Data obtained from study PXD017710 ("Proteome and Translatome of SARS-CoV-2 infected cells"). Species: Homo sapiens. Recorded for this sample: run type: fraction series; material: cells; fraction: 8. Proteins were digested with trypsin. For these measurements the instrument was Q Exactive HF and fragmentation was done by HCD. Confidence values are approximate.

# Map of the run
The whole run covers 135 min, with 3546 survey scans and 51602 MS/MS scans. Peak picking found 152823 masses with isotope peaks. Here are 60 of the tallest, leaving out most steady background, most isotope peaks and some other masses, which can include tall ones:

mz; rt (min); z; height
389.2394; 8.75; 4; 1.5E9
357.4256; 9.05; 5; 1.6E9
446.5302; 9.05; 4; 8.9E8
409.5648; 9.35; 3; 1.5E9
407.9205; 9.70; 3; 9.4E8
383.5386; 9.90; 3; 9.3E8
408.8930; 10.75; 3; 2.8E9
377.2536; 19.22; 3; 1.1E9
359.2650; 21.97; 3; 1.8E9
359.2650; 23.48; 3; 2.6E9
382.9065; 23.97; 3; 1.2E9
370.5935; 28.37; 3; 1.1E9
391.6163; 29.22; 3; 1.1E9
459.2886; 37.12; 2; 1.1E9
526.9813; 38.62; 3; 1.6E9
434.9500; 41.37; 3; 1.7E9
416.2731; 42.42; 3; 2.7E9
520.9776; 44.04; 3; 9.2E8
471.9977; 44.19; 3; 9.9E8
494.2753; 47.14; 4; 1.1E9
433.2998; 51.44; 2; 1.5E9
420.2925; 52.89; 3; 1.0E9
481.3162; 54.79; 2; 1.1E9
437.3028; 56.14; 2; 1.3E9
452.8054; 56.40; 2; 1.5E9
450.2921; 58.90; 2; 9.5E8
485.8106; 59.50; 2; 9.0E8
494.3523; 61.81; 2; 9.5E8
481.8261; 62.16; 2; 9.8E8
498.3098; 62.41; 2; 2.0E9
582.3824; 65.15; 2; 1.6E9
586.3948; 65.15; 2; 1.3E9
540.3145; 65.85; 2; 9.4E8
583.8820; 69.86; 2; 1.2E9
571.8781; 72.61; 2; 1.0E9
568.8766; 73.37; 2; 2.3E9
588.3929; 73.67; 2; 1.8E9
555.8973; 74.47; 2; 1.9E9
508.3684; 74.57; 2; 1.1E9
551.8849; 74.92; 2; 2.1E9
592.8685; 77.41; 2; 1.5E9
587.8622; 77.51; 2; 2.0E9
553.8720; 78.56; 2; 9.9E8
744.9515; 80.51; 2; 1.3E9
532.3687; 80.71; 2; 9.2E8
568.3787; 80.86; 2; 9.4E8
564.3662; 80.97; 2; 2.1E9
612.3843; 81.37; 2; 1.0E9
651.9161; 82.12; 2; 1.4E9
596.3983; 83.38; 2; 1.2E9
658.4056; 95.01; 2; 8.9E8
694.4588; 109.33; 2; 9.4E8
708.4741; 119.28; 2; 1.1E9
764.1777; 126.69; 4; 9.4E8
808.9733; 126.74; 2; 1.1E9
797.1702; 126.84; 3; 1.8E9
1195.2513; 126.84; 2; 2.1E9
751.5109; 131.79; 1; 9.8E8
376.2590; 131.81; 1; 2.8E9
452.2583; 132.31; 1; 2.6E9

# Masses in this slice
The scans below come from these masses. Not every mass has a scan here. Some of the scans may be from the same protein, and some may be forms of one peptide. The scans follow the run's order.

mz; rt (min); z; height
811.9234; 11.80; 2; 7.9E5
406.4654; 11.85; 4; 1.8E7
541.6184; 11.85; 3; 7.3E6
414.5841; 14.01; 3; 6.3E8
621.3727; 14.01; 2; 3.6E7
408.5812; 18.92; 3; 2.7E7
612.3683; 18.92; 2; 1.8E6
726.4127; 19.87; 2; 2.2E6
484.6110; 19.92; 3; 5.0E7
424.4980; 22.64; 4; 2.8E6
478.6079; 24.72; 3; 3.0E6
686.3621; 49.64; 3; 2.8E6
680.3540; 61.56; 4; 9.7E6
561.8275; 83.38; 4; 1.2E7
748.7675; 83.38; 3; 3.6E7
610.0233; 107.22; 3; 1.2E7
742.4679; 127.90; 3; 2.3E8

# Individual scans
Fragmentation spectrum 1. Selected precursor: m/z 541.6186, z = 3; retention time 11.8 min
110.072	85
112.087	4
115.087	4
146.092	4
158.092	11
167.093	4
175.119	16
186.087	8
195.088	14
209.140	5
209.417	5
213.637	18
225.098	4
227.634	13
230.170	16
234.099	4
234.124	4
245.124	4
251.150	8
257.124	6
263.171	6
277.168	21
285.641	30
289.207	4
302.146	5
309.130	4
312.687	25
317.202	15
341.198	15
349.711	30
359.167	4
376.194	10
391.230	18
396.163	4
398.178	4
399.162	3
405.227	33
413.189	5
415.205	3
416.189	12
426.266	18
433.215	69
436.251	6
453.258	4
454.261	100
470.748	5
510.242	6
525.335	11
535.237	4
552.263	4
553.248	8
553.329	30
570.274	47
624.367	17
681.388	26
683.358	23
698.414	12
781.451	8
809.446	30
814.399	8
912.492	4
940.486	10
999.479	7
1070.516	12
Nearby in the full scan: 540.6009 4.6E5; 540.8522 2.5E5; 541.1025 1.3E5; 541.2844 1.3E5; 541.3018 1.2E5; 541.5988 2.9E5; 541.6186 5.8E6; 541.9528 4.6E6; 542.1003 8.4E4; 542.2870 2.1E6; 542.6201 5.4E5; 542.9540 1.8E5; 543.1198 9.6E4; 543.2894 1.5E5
Annotated peaks:
* 110.072 = H immonium
* 112.087 = R-NH3 immonium
* 158.092 = y1-NH3
* 167.093 = HG-CO internal
* 175.119 = y1
* 186.087 = GQ internal
* 195.088 = HG internal
* 227.634 = b2++
* 230.170 = intact tag
* 245.124 = y2-NH3
* 251.150 = LH internal
* 257.124 = AGQ internal
* 277.168 = b3++
* 285.641 = y6++
* 289.207 = a1
* 302.146 = y3-NH3
* 309.130 = HGGG internal
* 312.687 = b4++
* 317.202 = b1
* 341.198 = b5++
* 359.167 = y4-NH3
* 376.194 = y4
* 405.227 = b6++
* 415.205 = y5-H2O
* 416.189 = y5-NH3
* 426.266 = a2
* 433.215 = y5
* 436.251 = b2-H2O
* 454.261 = b2
* 470.748 = b7++
* 525.335 = a3
* 552.263 = y6-H2O
* 553.248 = y6-NH3
* 553.329 = b3
* 570.274 = y6
* 624.367 = b4
* 681.388 = b5
* 683.358 = y7
* 781.451 = a6
* 809.446 = b6
* 814.399 = y8
* 912.492 = a7
* 940.486 = b7
* 999.479 = y10
* 1070.516 = y11
Plausible peptides:
* [+229.1629]-SHVAGQMLHGGGSR [99%]

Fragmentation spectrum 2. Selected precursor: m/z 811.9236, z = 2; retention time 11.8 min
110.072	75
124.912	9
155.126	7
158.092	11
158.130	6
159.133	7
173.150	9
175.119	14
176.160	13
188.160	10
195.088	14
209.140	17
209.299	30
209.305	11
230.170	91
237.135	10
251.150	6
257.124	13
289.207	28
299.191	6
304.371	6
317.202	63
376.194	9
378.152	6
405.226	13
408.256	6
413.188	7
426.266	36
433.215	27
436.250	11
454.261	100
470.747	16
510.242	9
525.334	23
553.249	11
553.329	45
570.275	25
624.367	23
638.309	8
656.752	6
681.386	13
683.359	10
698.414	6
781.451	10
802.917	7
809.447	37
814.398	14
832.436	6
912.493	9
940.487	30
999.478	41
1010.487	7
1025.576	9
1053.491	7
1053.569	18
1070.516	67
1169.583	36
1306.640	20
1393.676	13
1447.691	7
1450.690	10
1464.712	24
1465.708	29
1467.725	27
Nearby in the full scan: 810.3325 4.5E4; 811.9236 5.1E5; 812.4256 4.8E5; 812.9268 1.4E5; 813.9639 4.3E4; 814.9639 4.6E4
The same neutral mass as scan 1, in a different charge state and at about the same time. The peaks in common include that scan's y1, y4, y5, y6, y7, y8, y10 and y11.
Annotated peaks:
* 110.072 = H immonium
* 158.092 = y1-NH3
* 175.119 = y1
* 195.088 = HG internal
* 209.140 = HV-CO internal
* 230.170 = intact tag
* 237.135 = HV internal
* 251.150 = LH internal
* 257.124 = AGQ internal
* 289.207 = a1
* 317.202 = b1
* 376.194 = y4
* 426.266 = a2
* 433.215 = y5
* 436.250 = b2-H2O
* 454.261 = b2
* 470.747 = b7++
* 525.334 = a3
* 553.249 = y6-NH3
* 553.329 = b3
* 570.275 = y6
* 624.367 = b4
* 681.386 = b5
* 683.359 = y7
* 781.451 = a6
* 802.917 = parent-H2O++
* 809.447 = b6
* 814.398 = y8
* 912.493 = a7
* 940.487 = b7
* 999.478 = y10
* 1025.576 = a8
* 1053.491 = y11-NH3
* 1053.569 = b8
* 1070.516 = y11
* 1169.583 = y12
* 1306.640 = y13
Plausible peptides:
* [+229.1629]-SHVAGQMLHGGGSR [99%]

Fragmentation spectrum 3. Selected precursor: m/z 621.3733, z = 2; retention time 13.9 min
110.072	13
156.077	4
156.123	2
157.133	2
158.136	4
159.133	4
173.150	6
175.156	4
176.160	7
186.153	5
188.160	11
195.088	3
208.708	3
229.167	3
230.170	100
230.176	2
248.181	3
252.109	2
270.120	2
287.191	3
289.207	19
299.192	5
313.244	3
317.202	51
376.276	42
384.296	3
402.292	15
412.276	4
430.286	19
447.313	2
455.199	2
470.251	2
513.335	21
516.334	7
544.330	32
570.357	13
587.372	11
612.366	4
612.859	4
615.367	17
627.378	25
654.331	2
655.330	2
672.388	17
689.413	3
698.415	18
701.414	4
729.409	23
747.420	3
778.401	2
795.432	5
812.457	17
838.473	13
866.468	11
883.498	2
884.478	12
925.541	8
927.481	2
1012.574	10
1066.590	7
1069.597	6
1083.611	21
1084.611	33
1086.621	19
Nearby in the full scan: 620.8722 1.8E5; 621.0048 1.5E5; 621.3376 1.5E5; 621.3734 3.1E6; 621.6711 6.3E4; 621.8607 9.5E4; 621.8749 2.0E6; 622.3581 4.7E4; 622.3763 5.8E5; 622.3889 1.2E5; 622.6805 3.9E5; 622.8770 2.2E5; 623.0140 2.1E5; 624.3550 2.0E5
Annotated peaks:
* 110.072 = H immonium
* 195.088 = GH internal
* 230.170 = intact tag
* 252.109 = GGH internal
* 289.207 = a1
* 317.202 = b1
* 376.276 = y1
* 402.292 = a2
* 412.276 = b2-H2O
* 430.286 = b2
* 513.335 = y2
* 516.334 = a3
* 544.330 = b3
* 570.357 = y3
* 587.372 = a4
* 612.366 = parent-H2O++
* 612.859 = parent-NH3++
* 615.367 = b4
* 627.378 = y4
* 672.388 = b5
* 698.415 = y5
* 701.414 = a6
* 729.409 = b6
* 795.432 = y6-NH3
* 812.457 = y6
* 838.473 = a7
* 866.468 = b7
* 925.541 = y7
Plausible peptides:
* [+229.1629]-SINAGGHK[+229.1629] [99%]

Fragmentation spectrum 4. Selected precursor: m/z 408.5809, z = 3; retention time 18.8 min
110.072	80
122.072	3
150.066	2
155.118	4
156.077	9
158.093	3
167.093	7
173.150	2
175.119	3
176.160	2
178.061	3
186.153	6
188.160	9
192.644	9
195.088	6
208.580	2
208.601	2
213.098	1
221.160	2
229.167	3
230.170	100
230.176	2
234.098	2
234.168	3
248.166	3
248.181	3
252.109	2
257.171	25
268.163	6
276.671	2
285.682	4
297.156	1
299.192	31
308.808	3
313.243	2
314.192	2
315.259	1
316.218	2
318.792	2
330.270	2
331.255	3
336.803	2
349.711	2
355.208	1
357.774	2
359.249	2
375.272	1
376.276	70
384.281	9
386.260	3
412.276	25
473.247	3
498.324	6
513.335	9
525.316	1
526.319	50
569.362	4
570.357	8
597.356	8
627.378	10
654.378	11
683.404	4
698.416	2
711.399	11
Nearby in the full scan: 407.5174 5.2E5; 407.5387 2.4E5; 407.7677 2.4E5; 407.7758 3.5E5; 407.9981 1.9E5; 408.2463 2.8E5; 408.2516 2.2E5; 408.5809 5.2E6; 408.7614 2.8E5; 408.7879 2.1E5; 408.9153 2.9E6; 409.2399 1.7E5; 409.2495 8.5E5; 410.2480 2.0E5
Relative to scan 3, this peptide measures about 18.01 Da lighter. Shared peaks include scan 3's y1, y2, y3, y4 and y5. Moved by the same mass: that scan's b1 to 299.192, b2 to 412.276, b3 to 526.319, b4 to 597.356, b5 to 654.378.
Annotated peaks:
* 110.072 = H immonium
* 167.093 = GH-CO internal
* 195.088 = GH internal
* 230.170 = intact tag
* 252.109 = GGH internal
* 257.171 = y2++
* 285.682 = y3++
* 299.192 = b1
* 314.192 = y4++
* 349.711 = y5++
* 359.249 = y1-NH3
* 376.276 = y1
* 384.281 = a2
* 412.276 = b2
* 498.324 = a3
* 513.335 = y2
* 526.319 = b3
* 569.362 = a4
* 570.357 = y3
* 597.356 = b4
* 627.378 = y4
* 654.378 = b5
* 683.404 = a6
* 698.416 = y5
* 711.399 = b6
Plausible peptides:
* [+229.1629]-S[-18.0106]INAGGHK[+229.1629] [90%]

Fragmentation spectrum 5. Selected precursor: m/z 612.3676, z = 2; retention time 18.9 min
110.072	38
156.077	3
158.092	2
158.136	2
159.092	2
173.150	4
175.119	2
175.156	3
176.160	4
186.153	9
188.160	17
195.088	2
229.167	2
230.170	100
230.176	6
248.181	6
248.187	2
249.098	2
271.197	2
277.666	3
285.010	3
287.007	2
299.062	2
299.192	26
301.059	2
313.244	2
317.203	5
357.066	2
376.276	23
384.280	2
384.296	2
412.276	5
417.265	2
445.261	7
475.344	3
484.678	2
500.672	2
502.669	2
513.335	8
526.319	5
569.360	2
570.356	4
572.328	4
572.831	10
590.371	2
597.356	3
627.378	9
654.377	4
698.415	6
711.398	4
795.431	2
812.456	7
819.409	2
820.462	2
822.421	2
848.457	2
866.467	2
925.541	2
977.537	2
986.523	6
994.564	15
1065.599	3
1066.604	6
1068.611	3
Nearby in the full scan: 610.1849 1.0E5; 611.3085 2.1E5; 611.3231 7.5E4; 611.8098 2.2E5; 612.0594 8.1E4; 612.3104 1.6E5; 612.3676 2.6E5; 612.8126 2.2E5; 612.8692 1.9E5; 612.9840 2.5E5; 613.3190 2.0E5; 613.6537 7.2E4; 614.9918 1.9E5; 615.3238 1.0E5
Same neutral mass as scan 4, at another charge and at about the same time. Shared peaks include that scan's b4, b5, b6, y1, y2, y3, y4 and y5.
Annotated peaks:
* 110.072 = H immonium
* 230.170 = intact tag
* 271.197 = a1
* 299.192 = b1
* 376.276 = y1
* 384.280 = a2
* 412.276 = b2
* 513.335 = y2
* 526.319 = b3
* 569.360 = a4
* 570.356 = y3
* 597.356 = b4
* 627.378 = y4
* 654.377 = b5
* 698.415 = y5
* 711.398 = b6
* 795.431 = y6-NH3
* 812.456 = y6
* 820.462 = a7
* 848.457 = b7
* 925.541 = y7
Plausible peptides:
* [+229.1629]-S[-18.0106]INAGGHK[+229.1629] [90%]

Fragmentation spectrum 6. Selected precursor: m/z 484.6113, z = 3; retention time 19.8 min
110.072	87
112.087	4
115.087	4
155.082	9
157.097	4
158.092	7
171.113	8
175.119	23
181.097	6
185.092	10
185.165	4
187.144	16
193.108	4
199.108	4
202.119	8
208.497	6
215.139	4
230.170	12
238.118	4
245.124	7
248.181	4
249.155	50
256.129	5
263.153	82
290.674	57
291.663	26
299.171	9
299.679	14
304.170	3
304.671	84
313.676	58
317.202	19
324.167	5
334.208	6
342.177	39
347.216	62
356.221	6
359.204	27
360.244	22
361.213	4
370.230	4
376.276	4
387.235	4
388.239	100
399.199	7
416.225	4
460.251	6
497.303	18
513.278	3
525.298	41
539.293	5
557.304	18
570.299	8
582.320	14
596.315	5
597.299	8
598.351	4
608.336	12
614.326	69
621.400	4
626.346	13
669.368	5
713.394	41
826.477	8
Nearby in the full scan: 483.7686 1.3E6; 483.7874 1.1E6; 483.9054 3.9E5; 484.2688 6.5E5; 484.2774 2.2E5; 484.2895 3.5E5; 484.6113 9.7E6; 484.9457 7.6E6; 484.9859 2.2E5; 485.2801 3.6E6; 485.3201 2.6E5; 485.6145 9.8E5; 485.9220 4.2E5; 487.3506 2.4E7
Annotated peaks:
* 110.072 = H immonium
* 112.087 = R-NH3 immonium
* 155.082 = GP internal
* 157.097 = VG internal
* 158.092 = y1-NH3
* 171.113 = PT-CO internal
* 175.119 = y1
* 181.097 = PT-H2O internal
* 185.092 = PS internal
* 187.144 = TL-CO internal
* 199.108 = PT internal
* 215.139 = TL internal
* 230.170 = intact tag
* 238.118 = GPT-H2O internal
* 245.124 = y2-NH3
* 256.129 = GPT internal
* 263.153 = b3++
* 304.671 = b4-H2O++
* 313.676 = b4++
* 317.202 = b1
* 342.177 = y3-NH3
* 359.204 = y3
* 360.244 = a2
* 361.213 = b5-H2O++
* 370.230 = b2-H2O
* 388.239 = b2
* 460.251 = y4
* 497.303 = a3
* 525.298 = b3
* 539.293 = y5-H2O
* 557.304 = y5
* 596.315 = y6-H2O
* 597.299 = y6-NH3
* 598.351 = a4
* 608.336 = b4-H2O
* 614.326 = y6
* 626.346 = b4
* 713.394 = y7
* 826.477 = y8
Plausible peptides:
* [+229.1629]-SAHTLVGPTPSR [99%]

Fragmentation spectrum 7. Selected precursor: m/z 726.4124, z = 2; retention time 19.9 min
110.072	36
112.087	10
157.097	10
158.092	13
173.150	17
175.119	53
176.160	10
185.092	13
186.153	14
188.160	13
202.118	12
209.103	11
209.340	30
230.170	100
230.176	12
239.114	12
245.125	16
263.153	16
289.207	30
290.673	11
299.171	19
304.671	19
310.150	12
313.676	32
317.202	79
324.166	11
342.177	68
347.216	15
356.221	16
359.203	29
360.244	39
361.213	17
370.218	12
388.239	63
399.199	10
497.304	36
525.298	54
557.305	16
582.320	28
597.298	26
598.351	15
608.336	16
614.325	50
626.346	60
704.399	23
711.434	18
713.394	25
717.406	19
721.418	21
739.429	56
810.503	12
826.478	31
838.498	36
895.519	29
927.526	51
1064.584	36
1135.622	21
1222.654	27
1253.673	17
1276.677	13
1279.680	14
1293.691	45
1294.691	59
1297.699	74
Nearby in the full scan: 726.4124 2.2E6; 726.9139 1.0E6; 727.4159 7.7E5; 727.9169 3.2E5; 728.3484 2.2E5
The same neutral mass as scan 6, in a different charge state and at about the same time. Shared peaks include scan 6's b3, b4, y1, y3, y5, y6, y7 and y8.
Annotated peaks:
* 110.072 = H immonium
* 112.087 = R-NH3 immonium
* 157.097 = VG internal
* 158.092 = y1-NH3
* 175.119 = y1
* 185.092 = PS internal
* 209.103 = AH internal
* 230.170 = intact tag
* 239.114 = HT internal
* 245.125 = y2-NH3
* 289.207 = a1
* 310.150 = AHT internal
* 317.202 = b1
* 342.177 = y3-NH3
* 359.203 = y3
* 360.244 = a2
* 388.239 = b2
* 497.304 = a3
* 525.298 = b3
* 557.305 = y5
* 597.298 = y6-NH3
* 598.351 = a4
* 608.336 = b4-H2O
* 614.325 = y6
* 626.346 = b4
* 711.434 = a5
* 713.394 = y7
* 717.406 = parent-H2O++
* 721.418 = b5-H2O
* 739.429 = b5
* 810.503 = a6
* 826.478 = y8
* 838.498 = b6
* 895.519 = b7
* 927.526 = y9
* 1064.584 = y10
* 1135.622 = y11
Plausible peptides:
* [+229.1629]-SAHTLVGPTPSR [99%]

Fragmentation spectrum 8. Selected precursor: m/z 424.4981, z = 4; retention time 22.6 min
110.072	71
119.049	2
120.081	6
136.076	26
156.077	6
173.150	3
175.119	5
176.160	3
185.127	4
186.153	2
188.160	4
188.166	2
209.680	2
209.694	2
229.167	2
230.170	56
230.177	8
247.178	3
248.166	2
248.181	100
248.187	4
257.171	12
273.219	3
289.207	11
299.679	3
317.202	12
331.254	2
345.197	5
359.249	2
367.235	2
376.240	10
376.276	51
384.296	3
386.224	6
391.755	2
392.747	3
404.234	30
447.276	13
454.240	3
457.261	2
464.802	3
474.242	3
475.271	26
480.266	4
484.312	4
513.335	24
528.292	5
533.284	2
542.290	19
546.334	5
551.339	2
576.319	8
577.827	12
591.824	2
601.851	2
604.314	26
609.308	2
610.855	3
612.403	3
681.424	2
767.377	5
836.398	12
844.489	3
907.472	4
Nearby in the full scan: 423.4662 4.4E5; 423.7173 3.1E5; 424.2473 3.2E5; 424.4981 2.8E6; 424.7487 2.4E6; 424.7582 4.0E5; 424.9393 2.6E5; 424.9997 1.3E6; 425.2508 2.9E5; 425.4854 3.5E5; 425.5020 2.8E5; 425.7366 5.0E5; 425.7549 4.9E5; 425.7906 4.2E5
Annotated peaks: nothing assigned
Plausible peptides: no reliable match

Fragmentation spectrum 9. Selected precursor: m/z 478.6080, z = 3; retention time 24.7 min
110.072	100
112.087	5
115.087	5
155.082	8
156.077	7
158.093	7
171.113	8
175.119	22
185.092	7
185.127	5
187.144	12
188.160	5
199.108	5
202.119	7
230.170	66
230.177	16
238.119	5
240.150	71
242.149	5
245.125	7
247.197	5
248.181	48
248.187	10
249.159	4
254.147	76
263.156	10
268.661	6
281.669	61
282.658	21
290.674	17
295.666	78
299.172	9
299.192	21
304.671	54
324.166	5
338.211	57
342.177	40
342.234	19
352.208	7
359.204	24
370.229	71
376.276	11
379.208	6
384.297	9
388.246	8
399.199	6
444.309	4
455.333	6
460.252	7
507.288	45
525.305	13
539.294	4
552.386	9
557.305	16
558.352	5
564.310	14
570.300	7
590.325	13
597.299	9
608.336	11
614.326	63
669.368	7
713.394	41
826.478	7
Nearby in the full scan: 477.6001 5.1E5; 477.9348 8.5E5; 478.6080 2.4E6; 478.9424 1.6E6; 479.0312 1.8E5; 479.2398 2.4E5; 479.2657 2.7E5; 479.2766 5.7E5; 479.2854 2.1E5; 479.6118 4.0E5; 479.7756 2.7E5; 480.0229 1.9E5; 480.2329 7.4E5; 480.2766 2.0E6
Annotated peaks: nothing assigned
Plausible peptides: no peptide assigned

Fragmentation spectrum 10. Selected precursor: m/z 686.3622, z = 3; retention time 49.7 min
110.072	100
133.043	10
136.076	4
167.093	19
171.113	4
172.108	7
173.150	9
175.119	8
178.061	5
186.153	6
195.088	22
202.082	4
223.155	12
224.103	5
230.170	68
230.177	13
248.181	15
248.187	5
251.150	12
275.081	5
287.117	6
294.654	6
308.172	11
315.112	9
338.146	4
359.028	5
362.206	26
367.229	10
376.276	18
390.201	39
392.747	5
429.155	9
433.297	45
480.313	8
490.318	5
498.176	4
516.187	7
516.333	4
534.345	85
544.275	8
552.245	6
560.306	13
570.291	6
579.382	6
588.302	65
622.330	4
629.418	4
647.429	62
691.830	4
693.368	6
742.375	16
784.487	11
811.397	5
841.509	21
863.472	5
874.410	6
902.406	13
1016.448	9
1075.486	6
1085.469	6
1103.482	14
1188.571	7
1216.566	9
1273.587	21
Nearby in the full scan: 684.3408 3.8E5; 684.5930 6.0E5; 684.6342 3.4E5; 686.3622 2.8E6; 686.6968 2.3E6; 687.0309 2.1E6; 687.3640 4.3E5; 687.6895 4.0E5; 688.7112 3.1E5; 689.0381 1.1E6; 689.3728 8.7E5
Annotated peaks:
* 110.072 = H immonium
* 133.043 = C(cam) immonium
* 167.093 = GH-CO internal
* 171.113 = LG internal
* 195.088 = GH internal
* 202.082 = NS internal
* 223.155 = HL-CO internal
* 230.170 = intact tag
* 251.150 = HL internal
* 275.081 = C[+57.0215]N internal
* 308.172 = LGH internal
* 315.112 = PGC[+57.0215] internal
* 362.206 = a1
* 376.276 = y1
* 390.201 = b1
* 392.747 = y5++
* 429.155 = PGC[+57.0215]N internal
* 433.297 = y2
* 516.187 = PGC[+57.0215]NS internal
* 516.333 = y3-H2O
* 534.345 = y3
* 560.306 = a3
* 570.291 = b3-H2O
* 588.302 = b3
* 629.418 = y4-H2O
* 647.429 = y4
* 742.375 = b5
* 784.487 = y5
* 841.509 = y6
* 874.410 = a6
* 902.406 = b6
* 1016.448 = b7
* 1075.486 = a8
* 1085.469 = b8-H2O
* 1103.482 = b8
* 1188.571 = a9
* 1216.566 = b9
* 1273.587 = b10
Plausible peptides:
* [+229.1629]-C[+57.0215]PTPGC[+57.0215]NSLGHLTGK[+229.1629] [99%]

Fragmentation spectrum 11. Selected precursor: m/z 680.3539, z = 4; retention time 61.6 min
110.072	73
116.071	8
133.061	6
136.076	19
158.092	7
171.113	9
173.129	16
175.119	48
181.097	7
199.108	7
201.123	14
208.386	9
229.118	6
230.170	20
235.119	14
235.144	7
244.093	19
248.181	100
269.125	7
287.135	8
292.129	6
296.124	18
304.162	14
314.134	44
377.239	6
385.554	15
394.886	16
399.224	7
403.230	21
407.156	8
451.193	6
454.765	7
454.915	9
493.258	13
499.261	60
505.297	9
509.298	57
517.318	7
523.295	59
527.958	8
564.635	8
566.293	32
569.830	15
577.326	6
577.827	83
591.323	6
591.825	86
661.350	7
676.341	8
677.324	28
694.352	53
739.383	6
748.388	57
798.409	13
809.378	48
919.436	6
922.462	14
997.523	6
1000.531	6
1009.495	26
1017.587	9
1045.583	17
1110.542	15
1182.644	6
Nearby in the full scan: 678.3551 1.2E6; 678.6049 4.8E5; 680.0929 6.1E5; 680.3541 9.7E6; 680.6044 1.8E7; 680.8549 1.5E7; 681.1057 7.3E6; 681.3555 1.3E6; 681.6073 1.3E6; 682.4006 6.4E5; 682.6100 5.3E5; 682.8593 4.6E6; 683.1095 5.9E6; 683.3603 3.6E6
Annotated peaks: nothing assigned
Plausible peptides: no peptide assigned

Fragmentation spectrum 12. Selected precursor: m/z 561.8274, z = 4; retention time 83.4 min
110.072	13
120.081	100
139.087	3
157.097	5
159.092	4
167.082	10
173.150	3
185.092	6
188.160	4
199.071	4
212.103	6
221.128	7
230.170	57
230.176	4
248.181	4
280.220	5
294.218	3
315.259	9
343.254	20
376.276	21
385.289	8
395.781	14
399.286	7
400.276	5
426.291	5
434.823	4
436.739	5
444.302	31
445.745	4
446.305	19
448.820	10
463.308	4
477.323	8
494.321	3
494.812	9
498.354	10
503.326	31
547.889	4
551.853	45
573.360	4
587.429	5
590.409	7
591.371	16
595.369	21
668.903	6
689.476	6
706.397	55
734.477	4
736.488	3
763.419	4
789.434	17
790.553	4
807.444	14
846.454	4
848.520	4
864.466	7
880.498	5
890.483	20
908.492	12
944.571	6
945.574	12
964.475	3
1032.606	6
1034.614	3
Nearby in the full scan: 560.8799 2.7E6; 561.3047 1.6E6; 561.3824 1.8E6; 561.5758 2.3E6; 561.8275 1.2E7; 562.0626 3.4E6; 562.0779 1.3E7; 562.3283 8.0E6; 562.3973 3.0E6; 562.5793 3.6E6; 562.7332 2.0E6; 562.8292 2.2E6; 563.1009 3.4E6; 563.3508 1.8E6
Annotated peaks:
* 120.081 = F immonium
* 157.097 = SP-CO internal
* 167.082 = SP-H2O internal
* 185.092 = SP internal
* 212.103 = PN internal
* 230.170 = intact tag
* 315.259 = a1
* 343.254 = b1
* 376.276 = y1
* 395.781 = y3++
* 426.291 = b2-H2O
* 444.302 = b2
* 446.305 = y4++
* 494.321 = y5-H2O++
* 494.812 = y5-NH3++
* 503.326 = y5++
* 551.853 = y6++
* 573.360 = b3-H2O
* 591.371 = b3
* 595.369 = y7++
* 668.903 = y8++
* 706.397 = b4
* 789.434 = b5-H2O
* 790.553 = y3
* 807.444 = b5
* 880.498 = a6
* 890.483 = b6-H2O
* 908.492 = b6
Plausible peptides:
* [+229.1629]-LTFDTTFSPNTGK[+229.1629]K[+229.1629] [99%]

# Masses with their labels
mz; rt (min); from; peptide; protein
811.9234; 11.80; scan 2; [+229.1629]-SHVAGQMLHGGGSR; CRAT
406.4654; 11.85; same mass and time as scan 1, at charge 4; [+229.1629]-SHVAGQMLHGGGSR; CRAT
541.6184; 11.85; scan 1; [+229.1629]-SHVAGQMLHGGGSR; CRAT
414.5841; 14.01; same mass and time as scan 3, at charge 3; [+229.1629]-SINAGGHK[+229.1629]; VDAC2
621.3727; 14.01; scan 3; [+229.1629]-SINAGGHK[+229.1629]; VDAC2
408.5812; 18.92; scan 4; [+229.1629]-S[-18.0106]INAGGHK[+229.1629]; VDAC2
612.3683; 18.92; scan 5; [+229.1629]-S[-18.0106]INAGGHK[+229.1629]; VDAC2
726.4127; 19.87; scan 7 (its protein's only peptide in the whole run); [+229.1629]-SAHTLVGPTPSR; TCOF1 (rests on one peptide)
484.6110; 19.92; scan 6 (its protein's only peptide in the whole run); [+229.1629]-SAHTLVGPTPSR; TCOF1 (rests on one peptide)
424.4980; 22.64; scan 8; unassigned; -
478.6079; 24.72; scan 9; unassigned; -
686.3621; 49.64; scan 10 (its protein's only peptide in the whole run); [+229.1629]-C[+57.0215]PTPGC[+57.0215]NSLGHLTGK[+229.1629]; KAT7 (rests on one peptide)
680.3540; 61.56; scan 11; unassigned; -
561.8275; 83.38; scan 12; [+229.1629]-LTFDTTFSPNTGK[+229.1629]K[+229.1629]; VDAC2
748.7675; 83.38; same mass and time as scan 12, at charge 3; [+229.1629]-LTFDTTFSPNTGK[+229.1629]K[+229.1629]; VDAC2
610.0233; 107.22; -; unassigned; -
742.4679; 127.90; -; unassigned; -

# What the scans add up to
- Scans 3, 4, 5 and 12: 2 peptides of Non-selective voltage-gated ion channel VDAC2 (VDAC2, P45880). These scans cover residues 108-121 and 278-285 of its 294 residues.